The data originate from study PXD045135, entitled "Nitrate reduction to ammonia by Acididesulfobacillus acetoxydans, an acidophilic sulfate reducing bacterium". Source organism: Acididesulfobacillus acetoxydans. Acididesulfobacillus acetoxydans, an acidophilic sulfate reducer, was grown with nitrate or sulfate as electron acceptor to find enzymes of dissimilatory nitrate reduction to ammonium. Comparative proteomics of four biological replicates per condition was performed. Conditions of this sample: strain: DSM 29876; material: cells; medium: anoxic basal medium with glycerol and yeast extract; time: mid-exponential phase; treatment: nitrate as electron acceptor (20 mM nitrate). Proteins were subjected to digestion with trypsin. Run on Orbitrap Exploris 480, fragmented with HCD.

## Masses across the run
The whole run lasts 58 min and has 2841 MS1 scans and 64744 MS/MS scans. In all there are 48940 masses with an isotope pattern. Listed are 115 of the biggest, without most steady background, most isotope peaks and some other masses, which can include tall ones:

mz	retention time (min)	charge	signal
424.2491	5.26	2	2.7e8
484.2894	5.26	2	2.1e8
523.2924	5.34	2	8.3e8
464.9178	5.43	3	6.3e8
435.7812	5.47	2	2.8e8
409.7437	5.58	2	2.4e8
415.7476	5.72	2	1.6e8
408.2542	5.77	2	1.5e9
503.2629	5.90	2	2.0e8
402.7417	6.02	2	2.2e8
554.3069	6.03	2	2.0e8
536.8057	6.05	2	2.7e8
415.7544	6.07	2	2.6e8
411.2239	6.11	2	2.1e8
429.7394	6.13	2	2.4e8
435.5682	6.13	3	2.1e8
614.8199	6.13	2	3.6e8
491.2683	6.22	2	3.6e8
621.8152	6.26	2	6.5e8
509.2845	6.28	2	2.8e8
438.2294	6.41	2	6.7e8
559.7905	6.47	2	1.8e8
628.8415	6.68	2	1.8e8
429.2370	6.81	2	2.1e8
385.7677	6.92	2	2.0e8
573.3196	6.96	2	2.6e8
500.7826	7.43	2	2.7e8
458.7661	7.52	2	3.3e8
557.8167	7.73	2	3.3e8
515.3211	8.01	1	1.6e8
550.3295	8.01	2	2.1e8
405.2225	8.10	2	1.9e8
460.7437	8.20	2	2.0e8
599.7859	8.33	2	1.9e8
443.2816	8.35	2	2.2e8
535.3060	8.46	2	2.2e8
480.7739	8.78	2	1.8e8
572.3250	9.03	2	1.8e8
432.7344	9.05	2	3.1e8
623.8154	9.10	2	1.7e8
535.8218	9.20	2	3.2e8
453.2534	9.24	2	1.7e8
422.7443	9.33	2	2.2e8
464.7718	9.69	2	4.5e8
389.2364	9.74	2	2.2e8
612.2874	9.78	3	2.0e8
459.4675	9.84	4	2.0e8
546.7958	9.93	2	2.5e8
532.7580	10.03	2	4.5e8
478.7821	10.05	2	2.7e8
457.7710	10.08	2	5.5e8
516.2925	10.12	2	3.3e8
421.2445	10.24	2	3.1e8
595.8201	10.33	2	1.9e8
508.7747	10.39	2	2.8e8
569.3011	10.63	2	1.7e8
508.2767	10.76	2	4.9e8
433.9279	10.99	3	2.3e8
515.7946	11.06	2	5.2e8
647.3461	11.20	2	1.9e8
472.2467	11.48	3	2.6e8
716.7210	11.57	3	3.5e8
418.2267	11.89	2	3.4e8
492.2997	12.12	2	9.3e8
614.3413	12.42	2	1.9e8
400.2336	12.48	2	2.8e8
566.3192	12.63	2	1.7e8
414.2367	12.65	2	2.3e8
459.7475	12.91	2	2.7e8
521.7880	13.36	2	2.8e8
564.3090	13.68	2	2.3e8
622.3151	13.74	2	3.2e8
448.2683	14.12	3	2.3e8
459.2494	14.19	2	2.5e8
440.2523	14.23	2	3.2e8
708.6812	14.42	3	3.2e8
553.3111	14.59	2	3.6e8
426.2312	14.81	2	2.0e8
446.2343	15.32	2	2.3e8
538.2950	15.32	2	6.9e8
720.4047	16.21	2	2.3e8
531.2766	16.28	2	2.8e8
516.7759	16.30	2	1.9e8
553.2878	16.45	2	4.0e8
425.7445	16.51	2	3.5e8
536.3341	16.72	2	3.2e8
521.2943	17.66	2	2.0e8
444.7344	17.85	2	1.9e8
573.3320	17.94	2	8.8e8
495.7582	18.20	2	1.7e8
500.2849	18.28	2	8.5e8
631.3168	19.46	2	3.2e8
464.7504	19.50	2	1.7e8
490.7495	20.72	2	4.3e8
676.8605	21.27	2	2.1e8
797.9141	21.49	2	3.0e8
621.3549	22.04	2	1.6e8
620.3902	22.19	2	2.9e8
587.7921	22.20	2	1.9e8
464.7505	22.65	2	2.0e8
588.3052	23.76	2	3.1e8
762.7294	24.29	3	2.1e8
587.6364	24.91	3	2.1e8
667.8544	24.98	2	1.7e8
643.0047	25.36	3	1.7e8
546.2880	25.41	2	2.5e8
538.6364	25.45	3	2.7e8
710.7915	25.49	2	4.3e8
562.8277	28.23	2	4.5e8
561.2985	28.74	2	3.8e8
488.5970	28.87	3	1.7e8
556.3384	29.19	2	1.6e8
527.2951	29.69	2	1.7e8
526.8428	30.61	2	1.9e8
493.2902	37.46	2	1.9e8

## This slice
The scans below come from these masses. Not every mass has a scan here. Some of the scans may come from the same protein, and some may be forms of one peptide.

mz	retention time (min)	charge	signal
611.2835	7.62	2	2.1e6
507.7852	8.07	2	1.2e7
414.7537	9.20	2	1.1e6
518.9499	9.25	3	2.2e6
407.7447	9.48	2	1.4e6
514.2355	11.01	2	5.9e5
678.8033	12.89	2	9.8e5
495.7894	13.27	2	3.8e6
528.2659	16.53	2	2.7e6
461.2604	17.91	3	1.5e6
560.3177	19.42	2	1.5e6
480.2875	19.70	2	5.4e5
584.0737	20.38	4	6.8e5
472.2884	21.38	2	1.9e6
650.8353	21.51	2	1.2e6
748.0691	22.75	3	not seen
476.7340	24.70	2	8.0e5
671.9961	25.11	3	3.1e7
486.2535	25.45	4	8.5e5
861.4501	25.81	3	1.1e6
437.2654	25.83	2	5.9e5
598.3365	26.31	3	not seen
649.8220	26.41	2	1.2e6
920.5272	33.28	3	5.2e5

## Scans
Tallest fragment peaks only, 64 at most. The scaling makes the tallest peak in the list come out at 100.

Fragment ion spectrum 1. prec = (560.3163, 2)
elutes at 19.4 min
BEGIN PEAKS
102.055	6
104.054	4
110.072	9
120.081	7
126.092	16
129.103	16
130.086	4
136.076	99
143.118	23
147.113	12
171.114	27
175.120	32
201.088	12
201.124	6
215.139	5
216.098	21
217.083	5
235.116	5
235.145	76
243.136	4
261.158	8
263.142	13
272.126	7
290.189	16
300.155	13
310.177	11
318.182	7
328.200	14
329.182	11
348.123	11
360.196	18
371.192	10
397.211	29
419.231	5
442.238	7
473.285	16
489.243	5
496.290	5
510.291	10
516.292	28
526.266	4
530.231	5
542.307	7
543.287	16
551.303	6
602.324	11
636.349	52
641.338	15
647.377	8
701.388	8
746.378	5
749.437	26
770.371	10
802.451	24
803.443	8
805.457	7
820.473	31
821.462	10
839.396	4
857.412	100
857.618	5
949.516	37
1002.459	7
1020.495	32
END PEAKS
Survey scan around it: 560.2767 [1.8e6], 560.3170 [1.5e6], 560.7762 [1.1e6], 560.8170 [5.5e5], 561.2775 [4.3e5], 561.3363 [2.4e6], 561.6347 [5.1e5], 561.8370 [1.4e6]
Plausible peptides: {"VAEAIYLGQR": 0.99}
Source protein: Cd(2+)-exporting ATPase (DEACI_1043, A0A8S0X3Z8)
What each peak is: y1 at 175.120 | y3 at 360.196 | y4 at 473.285 | y5 at 636.349 | y6 at 749.437 | y7 at 820.473 | y8 at 949.516 | b2 at 171.114 | b3 at 300.155 | b4 at 371.192 | y7-NH3 at 803.443 | a2 at 143.118 | precursor-H2O++ at 551.303 | int AEA at 272.126 | imm E at 102.055 | imm Y at 136.076

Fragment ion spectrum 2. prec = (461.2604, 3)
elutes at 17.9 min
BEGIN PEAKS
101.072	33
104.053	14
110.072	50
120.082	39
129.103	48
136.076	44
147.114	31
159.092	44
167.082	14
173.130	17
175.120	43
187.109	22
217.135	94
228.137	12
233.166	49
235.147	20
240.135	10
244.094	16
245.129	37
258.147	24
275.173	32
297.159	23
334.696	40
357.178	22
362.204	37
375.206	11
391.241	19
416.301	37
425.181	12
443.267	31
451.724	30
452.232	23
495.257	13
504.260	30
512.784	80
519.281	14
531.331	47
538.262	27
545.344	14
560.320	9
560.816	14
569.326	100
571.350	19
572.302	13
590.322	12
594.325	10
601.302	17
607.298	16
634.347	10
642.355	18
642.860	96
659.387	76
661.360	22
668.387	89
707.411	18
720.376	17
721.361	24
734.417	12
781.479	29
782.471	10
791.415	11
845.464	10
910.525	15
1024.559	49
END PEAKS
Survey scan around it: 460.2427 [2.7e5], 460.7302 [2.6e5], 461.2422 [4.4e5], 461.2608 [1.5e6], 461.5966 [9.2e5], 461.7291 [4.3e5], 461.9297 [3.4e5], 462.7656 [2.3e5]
Plausible peptides: {"PFINEIHDKIR": 0.99}
Source protein: Uncharacterized protein (DEACI_2103, A0A8S0Y4M9)
What each peak is: y1 at 175.120 | y3 at 416.301 | y4 at 531.331 | y5 at 668.387 | y5++ at 334.696 | y6 at 781.479 | y6++ at 391.241 | y8 at 1024.559 | y8++ at 512.784 | y9++ at 569.326 | y10++ at 642.860 | b2 at 245.129 | b5 at 601.302 | y9-H2O++ at 560.320 | y9-NH3++ at 560.816 | y10-NH3++ at 634.347 | a2 at 217.135 | int IN at 228.137 | int NE at 244.094 | int INE at 357.178 | int FIN at 375.206 | imm H at 110.072 | imm F at 120.082
Probably co-isolated: HGETLWNLEKR/3 at m/z 461.58, with b4 at 425.181 | b5 at 538.262 | y4 at 545.344 | y5 at 659.387 | y6 at 845.464

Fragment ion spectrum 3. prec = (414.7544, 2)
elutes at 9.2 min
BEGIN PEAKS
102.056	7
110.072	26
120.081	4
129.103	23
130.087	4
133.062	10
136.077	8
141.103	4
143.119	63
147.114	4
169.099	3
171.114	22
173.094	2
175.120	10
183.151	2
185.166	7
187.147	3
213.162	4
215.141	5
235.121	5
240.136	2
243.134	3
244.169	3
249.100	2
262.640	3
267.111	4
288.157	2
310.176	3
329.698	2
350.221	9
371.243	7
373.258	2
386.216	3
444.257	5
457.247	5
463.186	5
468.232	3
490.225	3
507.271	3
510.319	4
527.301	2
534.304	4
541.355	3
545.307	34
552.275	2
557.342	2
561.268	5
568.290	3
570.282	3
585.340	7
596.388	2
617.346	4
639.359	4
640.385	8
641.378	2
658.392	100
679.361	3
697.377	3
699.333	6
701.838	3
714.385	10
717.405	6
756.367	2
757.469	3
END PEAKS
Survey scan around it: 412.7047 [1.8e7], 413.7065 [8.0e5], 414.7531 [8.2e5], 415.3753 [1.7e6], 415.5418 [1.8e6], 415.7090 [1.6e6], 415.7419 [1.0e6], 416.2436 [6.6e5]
Plausible peptides: {"AVLTRPAT": 0.99}
Source protein: Fe-S oxidoreductase (DEACI_1333, A0A8S0X4B5)
What each peak is: y3 at 288.157 | y4 at 444.257 | y5 at 545.307 | y6 at 658.392 | y6++ at 329.698 | y7 at 757.469 | b2 at 171.114 | b5 at 541.355 | y1-H2O at 102.056 | y2-H2O at 173.094 | y5-H2O at 527.301 | y6-H2O at 640.385 | y6-NH3 at 641.378 | a2 at 143.119 | int PA-CO at 141.103 | int PA at 169.099 | int VL-CO at 185.166 | int LT-CO at 187.147 | int VL at 213.162 | int LT at 215.141 | int LTR at 371.243

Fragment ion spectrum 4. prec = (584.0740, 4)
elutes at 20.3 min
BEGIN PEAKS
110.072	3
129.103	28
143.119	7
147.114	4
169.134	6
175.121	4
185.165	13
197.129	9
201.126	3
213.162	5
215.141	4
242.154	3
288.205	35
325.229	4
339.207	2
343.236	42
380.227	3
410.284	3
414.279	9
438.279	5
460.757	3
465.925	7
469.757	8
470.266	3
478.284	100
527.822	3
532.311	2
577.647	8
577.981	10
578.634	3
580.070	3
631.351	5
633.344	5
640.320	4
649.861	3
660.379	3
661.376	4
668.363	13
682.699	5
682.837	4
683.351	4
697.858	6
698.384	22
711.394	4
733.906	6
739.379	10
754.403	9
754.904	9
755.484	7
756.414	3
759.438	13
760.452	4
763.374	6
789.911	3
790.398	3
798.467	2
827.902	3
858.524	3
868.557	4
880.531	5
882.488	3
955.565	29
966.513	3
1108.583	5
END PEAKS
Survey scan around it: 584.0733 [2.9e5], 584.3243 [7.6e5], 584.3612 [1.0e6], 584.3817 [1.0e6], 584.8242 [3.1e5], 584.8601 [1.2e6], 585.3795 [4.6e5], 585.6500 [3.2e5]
Plausible peptides: {"ERAPEGVKAPETGLPERLDLR": 0.90}
Source protein: Cd(2+)-exporting ATPase (DEACI_1043, A0A8S0X3Z8)
What each peak is: y1 at 175.121 | y2 at 288.205 | y11++ at 649.861 | y12++ at 698.384 | y12+++ at 465.925 | y13++ at 733.906 | y14+++ at 532.311 | b6 at 640.320 | b7 at 739.379 | b9++ at 469.757 | b12++ at 633.344 | b19+++ at 682.699 | b9-H2O++ at 460.757

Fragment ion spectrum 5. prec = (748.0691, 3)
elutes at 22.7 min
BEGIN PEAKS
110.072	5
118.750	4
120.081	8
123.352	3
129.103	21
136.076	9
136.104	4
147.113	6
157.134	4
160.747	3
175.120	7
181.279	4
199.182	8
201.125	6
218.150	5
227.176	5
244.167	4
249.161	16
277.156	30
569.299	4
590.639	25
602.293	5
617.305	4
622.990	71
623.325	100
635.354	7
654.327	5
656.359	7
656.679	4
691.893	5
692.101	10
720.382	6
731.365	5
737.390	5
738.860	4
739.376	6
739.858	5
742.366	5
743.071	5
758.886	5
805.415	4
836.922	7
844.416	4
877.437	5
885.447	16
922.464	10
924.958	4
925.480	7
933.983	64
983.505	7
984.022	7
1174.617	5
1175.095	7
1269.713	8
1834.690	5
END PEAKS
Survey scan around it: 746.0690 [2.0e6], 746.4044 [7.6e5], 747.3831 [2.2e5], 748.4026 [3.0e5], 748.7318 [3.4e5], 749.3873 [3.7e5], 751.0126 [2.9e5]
Plausible peptides: {"LYVPPGVWGHLHQRPEGGSR": 0.90}
Source protein: Hydantoinase/oxoprolinase (DEACI_2604, A0A8S0VXI1)
What each peak is: y1 at 175.120 | y6 at 602.293 | y13++ at 758.886 | y15++ at 836.922 | y16++ at 885.447 | y17+++ at 622.990 | y18++ at 983.505 | b2 at 277.156 | b16++ at 933.983 | y17-H2O++ at 924.958 | b16-NH3++ at 925.480 | a2 at 249.161 | imm H at 110.072 | imm Y at 136.076 | y17+++ iso1 at 623.325

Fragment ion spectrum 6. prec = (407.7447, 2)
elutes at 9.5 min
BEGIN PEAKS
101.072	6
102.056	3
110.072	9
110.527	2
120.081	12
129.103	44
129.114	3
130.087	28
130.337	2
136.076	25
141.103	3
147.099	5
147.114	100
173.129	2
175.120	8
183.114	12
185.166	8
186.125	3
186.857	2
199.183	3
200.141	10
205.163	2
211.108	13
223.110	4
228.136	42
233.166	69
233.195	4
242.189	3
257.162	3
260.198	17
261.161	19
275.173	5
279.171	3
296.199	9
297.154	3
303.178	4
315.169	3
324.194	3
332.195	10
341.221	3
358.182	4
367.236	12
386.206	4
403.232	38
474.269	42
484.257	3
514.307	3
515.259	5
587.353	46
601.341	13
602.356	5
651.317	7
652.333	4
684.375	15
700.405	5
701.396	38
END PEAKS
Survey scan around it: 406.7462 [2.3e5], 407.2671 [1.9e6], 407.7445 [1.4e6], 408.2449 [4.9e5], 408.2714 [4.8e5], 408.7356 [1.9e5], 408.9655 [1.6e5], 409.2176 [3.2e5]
Plausible peptides: {"LNLAAGQK": 0.99}
Source protein: Circadian input-output histidine kinase CikA (DEACI_0732, A0A8S0WEF9)
What each peak is: y1 at 147.114 | y2 at 275.173 | y3 at 332.195 | y4 at 403.232 | y5 at 474.269 | y6 at 587.353 | y7 at 701.396 | b2 at 228.136 | b3 at 341.221 | y1-H2O at 129.103 | y1-NH3 at 130.087 | y2-H2O at 257.162 | y3-NH3 at 315.169 | y4-NH3 at 386.206 | y7-NH3 at 684.375 | b2-NH3 at 211.108 | b3-NH3 at 324.194 | a2 at 200.141 | imm Q at 101.072

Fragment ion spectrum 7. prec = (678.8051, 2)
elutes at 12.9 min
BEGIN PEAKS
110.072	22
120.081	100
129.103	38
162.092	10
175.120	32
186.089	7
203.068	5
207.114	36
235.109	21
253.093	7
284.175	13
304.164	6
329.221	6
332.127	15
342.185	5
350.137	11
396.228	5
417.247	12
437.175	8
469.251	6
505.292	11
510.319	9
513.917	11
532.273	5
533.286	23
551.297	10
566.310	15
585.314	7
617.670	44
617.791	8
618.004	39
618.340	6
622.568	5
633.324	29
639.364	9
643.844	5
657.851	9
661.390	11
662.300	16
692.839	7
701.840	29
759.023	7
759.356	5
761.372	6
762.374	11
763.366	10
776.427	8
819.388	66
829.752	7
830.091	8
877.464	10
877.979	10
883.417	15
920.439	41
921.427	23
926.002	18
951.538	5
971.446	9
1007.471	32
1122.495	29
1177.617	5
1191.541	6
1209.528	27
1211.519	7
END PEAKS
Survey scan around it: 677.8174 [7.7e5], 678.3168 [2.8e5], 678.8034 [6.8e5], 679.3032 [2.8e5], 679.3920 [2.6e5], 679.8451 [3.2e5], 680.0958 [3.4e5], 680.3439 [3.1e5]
Plausible peptides: {"FSDSTGETDIER": 0.99}
Source protein: TIGR02688 protein (DEACI_0025, A0A8S0X1F5)
What each peak is: y1 at 175.120 | y2 at 304.164 | y3 at 417.247 | y4 at 532.273 | y5 at 633.324 | y6 at 762.374 | y7 at 819.388 | y8 at 920.439 | y9 at 1007.471 | y10 at 1122.495 | y11 at 1209.528 | b2 at 235.109 | b3 at 350.137 | b4 at 437.175 | b3-H2O at 332.127 | a2 at 207.114 | int SD at 203.068 | imm F at 120.081

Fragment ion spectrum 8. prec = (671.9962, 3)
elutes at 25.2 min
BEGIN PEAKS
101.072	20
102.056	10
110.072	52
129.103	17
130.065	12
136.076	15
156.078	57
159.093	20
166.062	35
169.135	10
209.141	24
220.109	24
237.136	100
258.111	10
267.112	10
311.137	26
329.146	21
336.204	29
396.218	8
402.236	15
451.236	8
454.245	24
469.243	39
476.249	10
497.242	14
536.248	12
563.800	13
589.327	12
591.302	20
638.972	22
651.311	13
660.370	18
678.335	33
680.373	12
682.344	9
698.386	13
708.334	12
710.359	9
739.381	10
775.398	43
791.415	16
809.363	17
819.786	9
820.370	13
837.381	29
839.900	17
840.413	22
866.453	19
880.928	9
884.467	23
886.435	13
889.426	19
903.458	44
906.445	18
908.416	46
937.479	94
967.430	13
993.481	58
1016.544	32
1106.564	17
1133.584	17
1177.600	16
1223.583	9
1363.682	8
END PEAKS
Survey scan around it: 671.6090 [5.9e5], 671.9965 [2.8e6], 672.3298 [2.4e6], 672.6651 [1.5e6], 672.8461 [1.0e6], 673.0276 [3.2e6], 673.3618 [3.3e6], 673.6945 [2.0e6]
Plausible peptides: {"VHVDEAGEALSDISHGIQH": 0.99}
Source protein: CBS domain pair protein (DEACI_1390, A0A8S0WFI1)
What each peak is: y1 at 156.078 | y4 at 454.245 | y5 at 591.302 | y6 at 678.335 | y7 at 791.415 | y7++ at 396.218 | y8 at 906.445 | y9 at 993.481 | y9++ at 497.242 | y10 at 1106.564 | y11 at 1177.600 | y13 at 1363.682 | y13++ at 682.344 | y16++ at 839.900 | y17++ at 889.426 | y18+++ at 638.972 | b2 at 237.136 | b3 at 336.204 | b4 at 451.236 | b6 at 651.311 | b7 at 708.334 | b8 at 837.381 | b9 at 908.416 | y2-NH3 at 267.112 | y17-NH3++ at 880.928 | a2 at 209.141 | int EAG at 258.111 | int AGEA at 329.146 | imm Q at 101.072 | imm E at 102.056 | imm H at 110.072

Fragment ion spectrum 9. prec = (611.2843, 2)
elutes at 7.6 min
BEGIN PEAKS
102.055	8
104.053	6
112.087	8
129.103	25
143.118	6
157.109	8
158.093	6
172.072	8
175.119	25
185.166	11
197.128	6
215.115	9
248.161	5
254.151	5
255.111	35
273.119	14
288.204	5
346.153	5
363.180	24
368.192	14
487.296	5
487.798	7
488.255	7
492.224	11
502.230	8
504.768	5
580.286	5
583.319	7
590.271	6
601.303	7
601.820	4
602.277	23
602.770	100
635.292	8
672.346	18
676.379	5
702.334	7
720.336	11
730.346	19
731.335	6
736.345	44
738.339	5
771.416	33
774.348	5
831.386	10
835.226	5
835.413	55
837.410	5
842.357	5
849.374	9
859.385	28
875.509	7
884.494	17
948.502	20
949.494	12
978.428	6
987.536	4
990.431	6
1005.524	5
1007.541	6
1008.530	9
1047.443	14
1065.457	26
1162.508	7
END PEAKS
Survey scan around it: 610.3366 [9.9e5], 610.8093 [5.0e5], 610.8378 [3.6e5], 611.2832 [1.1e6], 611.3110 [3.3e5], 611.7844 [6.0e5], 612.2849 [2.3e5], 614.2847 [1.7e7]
Plausible peptides: {"RSEEVEEMGR": 0.99}
Source protein: Glycerol-3-phosphate dehydrogenase [NAD(P)+] (gpsA, A0A8S0XC51)
What each peak is: y1 at 175.119 | y3 at 363.180 | y4 at 492.224 | y6 at 720.336 | y7 at 849.374 | y8 at 978.428 | y9 at 1065.457 | b4 at 502.230 | b5 at 601.303 | b6 at 730.346 | b7 at 859.385 | b8 at 990.431 | b9 at 1047.443 | y1-H2O at 157.109 | y1-NH3 at 158.093 | y2-NH3 at 215.115 | y3-NH3 at 346.153 | y6-H2O at 702.334 | y7-H2O at 831.386 | b7-NH3 at 842.357 | precursor-H2O++ at 602.277 | precursor-NH3++ at 602.770 | imm E at 102.055 | imm M at 104.053 | imm R-NH3 at 112.087

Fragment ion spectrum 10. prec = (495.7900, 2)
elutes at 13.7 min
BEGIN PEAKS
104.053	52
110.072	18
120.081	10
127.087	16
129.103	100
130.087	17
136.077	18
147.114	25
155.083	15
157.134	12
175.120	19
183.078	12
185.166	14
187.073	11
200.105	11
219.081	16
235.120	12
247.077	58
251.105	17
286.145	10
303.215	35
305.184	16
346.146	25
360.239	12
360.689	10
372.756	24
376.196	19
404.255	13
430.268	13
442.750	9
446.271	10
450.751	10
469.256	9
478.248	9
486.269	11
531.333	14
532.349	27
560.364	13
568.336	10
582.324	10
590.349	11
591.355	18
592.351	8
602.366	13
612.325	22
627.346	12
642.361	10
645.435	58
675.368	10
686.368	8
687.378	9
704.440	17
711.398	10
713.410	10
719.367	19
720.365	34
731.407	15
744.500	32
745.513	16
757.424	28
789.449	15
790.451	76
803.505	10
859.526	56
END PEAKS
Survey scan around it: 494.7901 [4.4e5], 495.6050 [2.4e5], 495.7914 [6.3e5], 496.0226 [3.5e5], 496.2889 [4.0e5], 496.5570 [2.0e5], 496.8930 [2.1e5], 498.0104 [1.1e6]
Plausible peptides: {"MDVLKVSAK": 0.99}
Source protein: Sporulation stage V, protein S (DEACI_0364, A0A8S0W9C6)
What each peak is: y1 at 147.114 | y3 at 305.184 | y4 at 404.255 | y5 at 532.349 | y6 at 645.435 | y7 at 744.500 | y7++ at 372.756 | y8 at 859.526 | y8++ at 430.268 | b2 at 247.077 | b3 at 346.146 | y1-H2O at 129.103 | y1-NH3 at 130.087 | a2 at 219.081 | imm M at 104.053

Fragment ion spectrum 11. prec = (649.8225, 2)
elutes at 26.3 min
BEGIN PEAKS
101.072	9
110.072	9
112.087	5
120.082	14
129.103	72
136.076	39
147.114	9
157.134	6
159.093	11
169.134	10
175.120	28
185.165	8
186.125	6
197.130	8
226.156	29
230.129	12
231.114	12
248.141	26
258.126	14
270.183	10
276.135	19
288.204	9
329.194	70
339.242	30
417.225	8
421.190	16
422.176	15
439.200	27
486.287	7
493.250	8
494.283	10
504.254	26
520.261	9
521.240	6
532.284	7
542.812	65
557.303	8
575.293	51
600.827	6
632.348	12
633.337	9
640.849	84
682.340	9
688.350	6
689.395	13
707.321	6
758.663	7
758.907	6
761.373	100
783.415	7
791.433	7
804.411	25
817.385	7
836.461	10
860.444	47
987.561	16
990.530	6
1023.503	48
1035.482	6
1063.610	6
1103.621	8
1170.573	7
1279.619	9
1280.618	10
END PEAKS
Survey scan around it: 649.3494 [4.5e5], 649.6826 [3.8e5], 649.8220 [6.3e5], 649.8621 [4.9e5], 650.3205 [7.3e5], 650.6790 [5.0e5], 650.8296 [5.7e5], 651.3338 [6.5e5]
Plausible peptides: {"QFYVWASGGGAR": 0.99}
Source protein: Hydantoinase/oxoprolinase (DEACI_2604, A0A8S0VXI1)
What each peak is: y1 at 175.120 | y5 at 417.225 | y6 at 504.254 | y7 at 575.293 | y8 at 761.373 | y9 at 860.444 | y10 at 1023.503 | y11 at 1170.573 | b2 at 276.135 | b3 at 439.200 | b2-H2O at 258.126 | b3-H2O at 421.190 | b3-NH3 at 422.176 | b4-H2O at 520.261 | b4-NH3 at 521.240 | b5-NH3 at 707.321 | b10-H2O at 1035.482 | a1 at 101.072 | a2 at 248.141 | imm R-NH3 at 112.087 | imm F at 120.082 | imm Y at 136.076 | imm W at 159.093
Probably co-isolated: PKIPFGPTYKEMLDPGR/3 at m/z 649.35, with b2 at 226.156 | y3 at 329.194 | b3 at 339.242 | y5 at 557.303 | y6 at 688.350

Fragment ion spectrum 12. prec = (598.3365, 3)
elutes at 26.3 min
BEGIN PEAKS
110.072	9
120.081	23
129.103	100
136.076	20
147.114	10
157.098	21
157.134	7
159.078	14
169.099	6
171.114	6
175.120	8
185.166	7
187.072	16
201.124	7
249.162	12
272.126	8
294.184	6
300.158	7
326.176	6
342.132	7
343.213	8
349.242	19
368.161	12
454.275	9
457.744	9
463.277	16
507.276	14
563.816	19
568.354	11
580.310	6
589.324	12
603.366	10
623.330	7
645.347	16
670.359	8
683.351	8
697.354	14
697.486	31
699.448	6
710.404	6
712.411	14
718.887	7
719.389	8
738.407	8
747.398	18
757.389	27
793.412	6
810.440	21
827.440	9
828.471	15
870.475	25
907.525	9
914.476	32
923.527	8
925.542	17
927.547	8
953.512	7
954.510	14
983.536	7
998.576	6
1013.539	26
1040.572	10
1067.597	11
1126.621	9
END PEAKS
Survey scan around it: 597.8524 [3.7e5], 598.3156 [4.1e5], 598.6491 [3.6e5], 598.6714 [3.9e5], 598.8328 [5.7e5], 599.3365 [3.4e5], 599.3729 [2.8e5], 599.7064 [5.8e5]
Plausible peptides: {"DLKPENLLLSTDGHLK": 0.99}
Source protein: non-specific serine/threonine protein kinase (DEACI_2354, A0A8S0XXF4)
What each peak is: y1 at 147.114 | y6 at 670.359 | y7 at 757.389 | y8 at 870.475 | y13++ at 718.887 | b4 at 454.275 | b6 at 697.354 | b7 at 810.440 | b8 at 923.527 | y1-H2O at 129.103 | b7-NH3 at 793.412 | a2 at 201.124 | imm H at 110.072 | y13++ iso1 at 719.389
Probably co-isolated: GELGFYIVSDGSPKPAR/3 at m/z 598.31, with y1 at 175.120 | b2 at 187.072 | b3 at 300.158 | y3 at 343.213 | y7 at 712.411 | y8 at 827.440 | y9 at 914.476 | y10 at 1013.539

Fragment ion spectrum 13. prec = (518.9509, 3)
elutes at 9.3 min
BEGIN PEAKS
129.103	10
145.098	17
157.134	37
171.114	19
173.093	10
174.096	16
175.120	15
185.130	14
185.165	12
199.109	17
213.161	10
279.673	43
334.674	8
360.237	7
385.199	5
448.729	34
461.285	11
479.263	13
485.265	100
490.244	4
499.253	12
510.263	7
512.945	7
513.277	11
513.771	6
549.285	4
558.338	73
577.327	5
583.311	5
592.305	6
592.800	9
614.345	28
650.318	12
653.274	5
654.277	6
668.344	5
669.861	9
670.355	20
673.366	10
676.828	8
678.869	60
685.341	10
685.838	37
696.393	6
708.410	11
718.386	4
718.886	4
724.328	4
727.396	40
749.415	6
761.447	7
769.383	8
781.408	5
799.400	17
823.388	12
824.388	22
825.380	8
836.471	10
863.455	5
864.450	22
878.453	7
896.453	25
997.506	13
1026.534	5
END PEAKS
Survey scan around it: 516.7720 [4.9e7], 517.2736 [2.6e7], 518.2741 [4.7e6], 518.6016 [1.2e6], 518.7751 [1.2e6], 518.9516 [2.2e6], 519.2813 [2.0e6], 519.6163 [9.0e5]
Plausible peptides: {"TPEGRVEIDPTGKR": 0.99}
Source protein: YlxR domain-containing protein (DEACI_1775, A0A8S0X6I2)
What each peak is: y1 at 175.120 | y3 at 360.237 | y4 at 461.285 | y5 at 558.338 | y5++ at 279.673 | y6 at 673.366 | y11++ at 614.345 | y12++ at 678.869 | y13++ at 727.396 | y13+++ at 485.265 | b2 at 199.109 | b7 at 769.383 | b7++ at 385.199 | b9 at 997.506 | b9++ at 499.253 | y10-NH3++ at 577.327 | y12-H2O++ at 669.861 | y12-NH3++ at 670.355 | y13-H2O++ at 718.386 | y13-NH3++ at 718.886 | b9-H2O++ at 490.244 | a2 at 171.114 | precursor-H2O+++ at 512.945 | precursor-NH3+++ at 513.277 | int PEGRVE at 668.344

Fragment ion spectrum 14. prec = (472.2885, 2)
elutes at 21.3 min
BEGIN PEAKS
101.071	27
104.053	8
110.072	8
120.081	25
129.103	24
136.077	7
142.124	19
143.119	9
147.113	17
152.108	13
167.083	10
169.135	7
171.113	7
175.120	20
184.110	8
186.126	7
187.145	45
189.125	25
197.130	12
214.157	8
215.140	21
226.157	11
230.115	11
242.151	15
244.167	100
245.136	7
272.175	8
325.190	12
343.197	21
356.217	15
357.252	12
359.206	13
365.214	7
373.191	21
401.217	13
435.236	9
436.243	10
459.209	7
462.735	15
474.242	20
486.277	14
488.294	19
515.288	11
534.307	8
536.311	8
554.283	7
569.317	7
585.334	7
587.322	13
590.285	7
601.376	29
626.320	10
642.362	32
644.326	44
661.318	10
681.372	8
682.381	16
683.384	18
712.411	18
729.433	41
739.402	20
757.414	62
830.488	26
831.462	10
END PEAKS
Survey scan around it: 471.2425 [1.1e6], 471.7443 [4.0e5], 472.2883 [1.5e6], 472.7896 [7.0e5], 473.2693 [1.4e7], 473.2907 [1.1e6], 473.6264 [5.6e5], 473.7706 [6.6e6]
Plausible peptides: {"LTQIMIPK": 0.99}
Source protein: Uncharacterized protein (DEACI_2103, A0A8S0Y4M9)
What each peak is: y1 at 147.113 | y2 at 244.167 | y3 at 357.252 | y4 at 488.294 | y5 at 601.376 | y6 at 729.433 | y6++ at 365.214 | y7 at 830.488 | b2 at 215.140 | b3 at 343.197 | b5 at 587.322 | y1-H2O at 129.103 | y2-H2O at 226.157 | y6-NH3 at 712.411 | b2-H2O at 197.130 | b3-H2O at 325.190 | b5-H2O at 569.317 | b6-NH3 at 683.384 | a2 at 187.145 | int QIM at 373.191 | int TQIM at 474.242 | int QIMI at 486.277 | imm Q at 101.071 | imm M at 104.053

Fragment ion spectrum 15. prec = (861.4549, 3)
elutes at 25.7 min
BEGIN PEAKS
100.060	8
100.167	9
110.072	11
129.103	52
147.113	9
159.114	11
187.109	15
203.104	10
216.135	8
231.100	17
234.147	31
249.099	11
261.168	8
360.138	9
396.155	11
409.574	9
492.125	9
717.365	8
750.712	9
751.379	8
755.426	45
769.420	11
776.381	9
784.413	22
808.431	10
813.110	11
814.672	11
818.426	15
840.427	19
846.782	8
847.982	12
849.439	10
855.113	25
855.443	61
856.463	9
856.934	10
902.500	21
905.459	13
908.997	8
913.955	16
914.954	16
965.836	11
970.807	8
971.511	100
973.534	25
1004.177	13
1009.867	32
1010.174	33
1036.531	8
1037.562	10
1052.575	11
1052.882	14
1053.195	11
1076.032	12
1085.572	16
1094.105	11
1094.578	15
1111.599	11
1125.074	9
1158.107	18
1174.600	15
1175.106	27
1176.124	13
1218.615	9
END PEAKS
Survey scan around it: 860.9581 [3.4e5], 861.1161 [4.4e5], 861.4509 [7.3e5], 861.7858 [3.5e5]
Plausible peptides: no confident match

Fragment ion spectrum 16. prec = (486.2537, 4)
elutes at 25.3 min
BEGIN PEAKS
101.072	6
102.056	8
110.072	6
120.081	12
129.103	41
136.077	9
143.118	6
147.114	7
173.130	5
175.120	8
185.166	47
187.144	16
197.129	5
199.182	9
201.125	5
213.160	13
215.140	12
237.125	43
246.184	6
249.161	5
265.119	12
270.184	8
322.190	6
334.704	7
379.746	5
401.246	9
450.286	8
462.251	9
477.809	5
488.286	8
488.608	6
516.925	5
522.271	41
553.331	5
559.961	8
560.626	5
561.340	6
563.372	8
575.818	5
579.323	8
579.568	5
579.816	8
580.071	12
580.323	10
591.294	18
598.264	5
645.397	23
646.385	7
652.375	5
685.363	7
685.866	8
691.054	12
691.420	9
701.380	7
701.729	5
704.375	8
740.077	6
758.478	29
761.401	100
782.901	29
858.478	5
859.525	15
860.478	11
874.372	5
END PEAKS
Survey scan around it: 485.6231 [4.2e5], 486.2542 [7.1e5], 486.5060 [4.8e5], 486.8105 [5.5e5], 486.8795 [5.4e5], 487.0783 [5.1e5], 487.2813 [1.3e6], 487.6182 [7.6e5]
Plausible peptides: {"TYIPNRDDFEQLKFR": 0.99}
Source protein: TIGR02688 protein (DEACI_0025, A0A8S0X1F5)
What each peak is: y1 at 175.120 | y2 at 322.190 | y3 at 450.286 | y4 at 563.372 | y12++ at 782.901 | y12+++ at 522.271 | y13+++ at 559.961 | b2 at 265.119 | a2 at 237.125 | int PNRDD at 598.264 | imm Q at 101.072 | imm E at 102.056 | imm F at 120.081 | imm Y at 136.077

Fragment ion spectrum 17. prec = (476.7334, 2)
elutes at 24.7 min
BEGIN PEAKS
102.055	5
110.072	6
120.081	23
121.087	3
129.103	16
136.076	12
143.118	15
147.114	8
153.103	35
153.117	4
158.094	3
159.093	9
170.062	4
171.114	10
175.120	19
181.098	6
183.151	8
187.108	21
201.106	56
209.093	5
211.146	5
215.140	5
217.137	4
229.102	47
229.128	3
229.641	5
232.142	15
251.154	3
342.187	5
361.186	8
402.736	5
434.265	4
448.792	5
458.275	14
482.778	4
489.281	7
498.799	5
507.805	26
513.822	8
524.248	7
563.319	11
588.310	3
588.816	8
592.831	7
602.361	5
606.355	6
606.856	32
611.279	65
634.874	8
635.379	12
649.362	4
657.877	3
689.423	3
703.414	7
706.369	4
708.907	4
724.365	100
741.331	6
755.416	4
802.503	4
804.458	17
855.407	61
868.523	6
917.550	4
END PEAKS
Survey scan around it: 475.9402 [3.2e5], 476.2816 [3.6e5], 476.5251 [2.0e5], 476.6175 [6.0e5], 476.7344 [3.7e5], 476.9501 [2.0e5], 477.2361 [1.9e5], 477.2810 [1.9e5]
Plausible peptides: {"PMISYEGR": 0.99}
Source protein: Xylose isomerase (xylA, A0A8S0W9H5)
What each peak is: y1 at 175.120 | y2 at 232.142 | y3 at 361.186 | y4 at 524.248 | y5 at 611.279 | y6 at 724.365 | y7 at 855.407 | b2 at 229.102 | b3 at 342.187 | y1-NH3 at 158.094 | a2 at 201.106 | imm E at 102.055 | imm Y at 136.076

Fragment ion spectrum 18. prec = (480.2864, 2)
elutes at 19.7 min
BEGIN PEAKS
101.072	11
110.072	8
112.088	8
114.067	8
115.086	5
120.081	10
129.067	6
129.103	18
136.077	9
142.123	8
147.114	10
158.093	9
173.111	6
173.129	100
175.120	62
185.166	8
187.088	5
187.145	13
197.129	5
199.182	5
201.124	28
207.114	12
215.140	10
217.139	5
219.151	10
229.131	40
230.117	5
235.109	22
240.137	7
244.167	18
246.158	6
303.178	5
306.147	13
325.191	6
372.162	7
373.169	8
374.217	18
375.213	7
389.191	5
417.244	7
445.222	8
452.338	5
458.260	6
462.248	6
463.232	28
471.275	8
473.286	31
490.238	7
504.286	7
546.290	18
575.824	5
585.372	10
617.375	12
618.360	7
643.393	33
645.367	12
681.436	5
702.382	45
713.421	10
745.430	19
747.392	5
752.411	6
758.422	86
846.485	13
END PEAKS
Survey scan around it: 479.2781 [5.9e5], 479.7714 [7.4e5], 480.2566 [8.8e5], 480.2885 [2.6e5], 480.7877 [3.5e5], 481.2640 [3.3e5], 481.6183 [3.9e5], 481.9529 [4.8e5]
Against scan 14, the neutral mass is about 16.00 Da heavier. Shared peaks include scan 14's b2, y1 and y2. Moved by the same mass: scan 14's y4 to 504.286, y5 to 617.375, y6 to 745.430, y7 to 846.485.
Plausible peptides: {"LTQIM[+15.9949]IPK": 0.90}
Source protein: Uncharacterized protein (DEACI_2103, A0A8S0Y4M9)
What each peak is: y1 at 147.114 | y2 at 244.167 | y4 at 504.286 | y5 at 617.375 | y6 at 745.430 | y7 at 846.485 | b2 at 215.140 | y1-H2O at 129.103 | y6-CH4SO at 681.436 | b2-H2O at 197.129 | b3-H2O at 325.191 | a2 at 187.145 | precursor-H2O++ at 471.275 | imm Q at 101.072

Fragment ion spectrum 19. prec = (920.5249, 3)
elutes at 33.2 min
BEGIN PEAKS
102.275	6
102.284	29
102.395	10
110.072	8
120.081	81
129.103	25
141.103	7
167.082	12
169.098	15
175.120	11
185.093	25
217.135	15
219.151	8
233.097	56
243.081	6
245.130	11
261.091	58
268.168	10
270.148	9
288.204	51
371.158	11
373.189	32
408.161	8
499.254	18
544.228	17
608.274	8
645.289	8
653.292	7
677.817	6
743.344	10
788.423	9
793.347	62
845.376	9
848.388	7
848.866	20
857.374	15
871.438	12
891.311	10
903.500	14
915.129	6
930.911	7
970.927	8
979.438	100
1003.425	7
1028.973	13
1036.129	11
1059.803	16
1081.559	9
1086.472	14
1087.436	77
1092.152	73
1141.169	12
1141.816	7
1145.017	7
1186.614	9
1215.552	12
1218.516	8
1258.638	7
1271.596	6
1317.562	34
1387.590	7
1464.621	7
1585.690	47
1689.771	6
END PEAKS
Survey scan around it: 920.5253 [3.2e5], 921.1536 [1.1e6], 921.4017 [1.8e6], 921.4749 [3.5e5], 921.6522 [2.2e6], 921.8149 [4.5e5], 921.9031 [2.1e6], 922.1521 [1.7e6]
Plausible peptides: no reliable match

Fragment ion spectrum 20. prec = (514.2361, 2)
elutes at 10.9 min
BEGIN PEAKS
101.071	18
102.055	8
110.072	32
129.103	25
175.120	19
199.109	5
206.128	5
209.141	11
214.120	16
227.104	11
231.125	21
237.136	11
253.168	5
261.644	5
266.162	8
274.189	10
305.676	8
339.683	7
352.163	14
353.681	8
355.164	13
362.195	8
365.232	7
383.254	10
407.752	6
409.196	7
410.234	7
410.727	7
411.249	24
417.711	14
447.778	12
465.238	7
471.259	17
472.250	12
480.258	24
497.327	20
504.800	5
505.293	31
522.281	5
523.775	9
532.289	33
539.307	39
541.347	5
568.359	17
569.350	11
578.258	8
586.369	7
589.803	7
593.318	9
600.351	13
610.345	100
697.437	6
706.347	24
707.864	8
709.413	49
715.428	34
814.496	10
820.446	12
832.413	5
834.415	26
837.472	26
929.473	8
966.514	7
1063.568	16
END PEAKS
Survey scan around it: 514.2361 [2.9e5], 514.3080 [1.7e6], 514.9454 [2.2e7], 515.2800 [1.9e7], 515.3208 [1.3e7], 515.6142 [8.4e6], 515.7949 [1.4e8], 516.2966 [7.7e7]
Plausible peptides: {"HWEVDGER": 0.60, "another sequence or form": 0.40}
Source protein: Circadian input-output histidine kinase CikA (DEACI_0732, A0A8S0WEF9), if the peptide is right
What each peak is: y1 at 175.120 | imm E at 102.055 | imm H at 110.072
Probably co-isolated: KHVDPEQVAQHVR/3 at m/z 514.95, with b2 at 266.162 | y2 at 274.189 | b3 at 365.232 | y3 at 411.249 | b4 at 480.258 | y4 at 539.307 | y5 at 610.345 | b6 at 706.347 | y6 at 709.413 | b7 at 834.415 | y7 at 837.472 | y8 at 966.514 | y9 at 1063.568

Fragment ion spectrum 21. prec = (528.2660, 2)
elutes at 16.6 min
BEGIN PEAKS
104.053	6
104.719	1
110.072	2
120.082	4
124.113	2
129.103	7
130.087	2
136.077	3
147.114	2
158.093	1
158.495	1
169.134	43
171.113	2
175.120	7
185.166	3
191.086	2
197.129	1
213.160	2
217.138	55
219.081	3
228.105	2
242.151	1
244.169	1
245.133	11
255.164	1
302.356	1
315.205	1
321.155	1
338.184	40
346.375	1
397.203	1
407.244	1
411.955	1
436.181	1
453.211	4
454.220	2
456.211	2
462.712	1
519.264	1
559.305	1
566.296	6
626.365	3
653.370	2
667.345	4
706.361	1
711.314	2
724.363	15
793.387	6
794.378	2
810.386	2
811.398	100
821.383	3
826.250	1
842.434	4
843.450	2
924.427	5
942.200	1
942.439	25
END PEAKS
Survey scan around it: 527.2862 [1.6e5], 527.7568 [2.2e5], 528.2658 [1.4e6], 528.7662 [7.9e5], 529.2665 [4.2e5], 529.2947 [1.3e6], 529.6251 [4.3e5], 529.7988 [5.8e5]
Plausible peptides: {"IMSGTIDYR": 0.99}
Source protein: Hydantoinase/oxoprolinase (DEACI_2604, A0A8S0VXI1)
What each peak is: y1 at 175.120 | y2 at 338.184 | y3 at 453.211 | y4 at 566.296 | y5 at 667.345 | y6 at 724.363 | y7 at 811.398 | y8 at 942.439 | b2 at 245.133 | y1-NH3 at 158.093 | y2-NH3 at 321.155 | y3-NH3 at 436.181 | y6-H2O at 706.361 | y7-H2O at 793.387 | y7-NH3 at 794.378 | y8-H2O at 924.427 | a2 at 217.138 | precursor-H2O++ at 519.264 | int MS-CO at 191.086 | int MS at 219.081 | imm M at 104.053 | imm Y at 136.077

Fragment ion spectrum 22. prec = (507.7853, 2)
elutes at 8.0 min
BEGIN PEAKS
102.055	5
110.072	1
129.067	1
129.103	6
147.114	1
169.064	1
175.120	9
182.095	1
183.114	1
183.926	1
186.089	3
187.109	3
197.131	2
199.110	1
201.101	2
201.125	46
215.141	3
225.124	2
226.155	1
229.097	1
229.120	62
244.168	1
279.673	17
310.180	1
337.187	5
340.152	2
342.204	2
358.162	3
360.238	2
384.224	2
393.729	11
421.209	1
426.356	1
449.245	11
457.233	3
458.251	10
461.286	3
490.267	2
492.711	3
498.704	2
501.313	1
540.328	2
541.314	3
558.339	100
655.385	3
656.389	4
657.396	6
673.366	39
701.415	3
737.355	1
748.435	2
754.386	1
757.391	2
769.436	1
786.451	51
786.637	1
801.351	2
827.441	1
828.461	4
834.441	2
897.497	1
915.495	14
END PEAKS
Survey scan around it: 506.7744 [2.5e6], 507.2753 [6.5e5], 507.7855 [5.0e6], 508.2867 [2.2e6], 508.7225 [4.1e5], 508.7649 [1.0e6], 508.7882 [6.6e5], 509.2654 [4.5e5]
Relative to scan 13, this peptide measures about 540.27 Da lighter. Shared peaks include that scan's y1, y3, y4, y5, y5++ and y6. Shifted by that mass: scan 13's b9 to 457.233 (b4 here).
Plausible peptides: {"VEIDPTGKR": 0.99}
Source protein: YlxR domain-containing protein (DEACI_1775, A0A8S0X6I2)
What each peak is: y1 at 175.120 | y3 at 360.238 | y4 at 461.286 | y5 at 558.339 | y5++ at 279.673 | y6 at 673.366 | y6++ at 337.187 | y7 at 786.451 | y7++ at 393.729 | y8 at 915.495 | y8++ at 458.251 | b2 at 229.120 | b3 at 342.204 | b4 at 457.233 | y5-H2O at 540.328 | y5-NH3 at 541.314 | y8-H2O++ at 449.245 | a2 at 201.125 | int PT at 199.110 | int EID-H2O at 340.152 | int EID at 358.162 | int PTGK at 384.224 | imm E at 102.055

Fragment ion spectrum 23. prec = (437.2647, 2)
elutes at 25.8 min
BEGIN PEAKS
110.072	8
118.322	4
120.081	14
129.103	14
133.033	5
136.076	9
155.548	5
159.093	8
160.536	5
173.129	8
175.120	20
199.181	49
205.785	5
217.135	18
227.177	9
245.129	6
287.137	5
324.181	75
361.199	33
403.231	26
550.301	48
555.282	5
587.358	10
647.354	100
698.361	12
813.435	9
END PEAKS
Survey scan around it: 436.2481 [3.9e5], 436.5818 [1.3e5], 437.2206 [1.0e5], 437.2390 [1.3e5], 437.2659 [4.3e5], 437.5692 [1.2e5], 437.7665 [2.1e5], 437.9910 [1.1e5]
Plausible peptides: {"LLPFVER": 0.95}
Source protein: TIGR02688 protein (DEACI_0025, A0A8S0X1F5)
What each peak is: y1 at 175.120 | y3 at 403.231 | y4 at 550.301 | y5 at 647.354 | y5++ at 324.181 | b2 at 227.177 | y2-NH3 at 287.137 | a2 at 199.181 | int PF-CO at 217.135 | int PF at 245.129 | imm F at 120.081

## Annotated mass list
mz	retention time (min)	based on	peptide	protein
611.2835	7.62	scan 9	RSEEVEEMGR	gpsA
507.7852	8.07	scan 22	VEIDPTGKR	YlxR domain-containing protein (A0A8S0X6I2)
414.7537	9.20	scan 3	AVLTRPAT	Fe-S oxidoreductase (A0A8S0X4B5)
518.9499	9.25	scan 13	TPEGRVEIDPTGKR	YlxR domain-containing protein (A0A8S0X6I2)
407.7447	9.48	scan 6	LNLAAGQK	Circadian input-output histidine kinase CikA (A0A8S0WEF9)
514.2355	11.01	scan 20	HWEVDGER (uncertain)	Circadian input-output histidine kinase CikA (A0A8S0WEF9), if the peptide is right
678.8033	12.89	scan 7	FSDSTGETDIER	TIGR02688 protein (A0A8S0X1F5)
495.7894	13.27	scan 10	MDVLKVSAK	Sporulation stage V, protein S (A0A8S0W9C6)
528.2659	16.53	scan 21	IMSGTIDYR	Hydantoinase/oxoprolinase (A0A8S0VXI1)
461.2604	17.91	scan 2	PFINEIHDKIR	Uncharacterized protein (A0A8S0Y4M9)
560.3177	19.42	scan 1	VAEAIYLGQR	Cd(2+)-exporting ATPase (A0A8S0X3Z8)
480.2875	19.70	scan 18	LTQIM[+15.9949]IPK	Uncharacterized protein (A0A8S0Y4M9)
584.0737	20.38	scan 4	ERAPEGVKAPETGLPERLDLR	Cd(2+)-exporting ATPase (A0A8S0X3Z8)
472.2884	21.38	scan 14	LTQIMIPK	Uncharacterized protein (A0A8S0Y4M9)
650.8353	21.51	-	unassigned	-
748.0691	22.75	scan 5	LYVPPGVWGHLHQRPEGGSR	Hydantoinase/oxoprolinase (A0A8S0VXI1)
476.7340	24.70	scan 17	PMISYEGR	xylA
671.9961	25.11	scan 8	VHVDEAGEALSDISHGIQH	CBS domain pair protein (A0A8S0WFI1)
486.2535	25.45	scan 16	TYIPNRDDFEQLKFR	TIGR02688 protein (A0A8S0X1F5)
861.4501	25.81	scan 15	unassigned	-
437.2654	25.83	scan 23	LLPFVER	TIGR02688 protein (A0A8S0X1F5)
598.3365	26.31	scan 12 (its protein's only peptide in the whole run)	DLKPENLLLSTDGHLK	non-specific serine/threonine protein kinase (A0A8S0XXF4) (rests on one peptide)
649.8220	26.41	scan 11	QFYVWASGGGAR	Hydantoinase/oxoprolinase (A0A8S0VXI1)
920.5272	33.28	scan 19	unassigned	-

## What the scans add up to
- Scans 1 and 4: 2 peptides of Cd(2+)-exporting ATPase (DEACI_1043, A0A8S0X3Z8). These scans cover residues 140-160 and 717-726 of its 800 residues.
- Scans 2, 14 and 18: 2 peptides of Uncharacterized protein (DEACI_2103, A0A8S0Y4M9). These scans cover residues 2-12 and 108-115 of its 221 residues.
- Scans 5, 11 and 21: 3 peptides of Hydantoinase/oxoprolinase (DEACI_2604, A0A8S0VXI1). These scans cover residues 101-109, 417-428 and 544-563 of its 567 residues.
- Scans 7, 16 and 23: 3 peptides of TIGR02688 protein (DEACI_0025, A0A8S0X1F5). These scans cover residues 42-53, 60-74 and 213-219 of its 482 residues.
- Scans 13 and 22: 2 peptides of YlxR domain-containing protein (DEACI_1775, A0A8S0X6I2). These scans cover residues 29-42 of its 88 residues.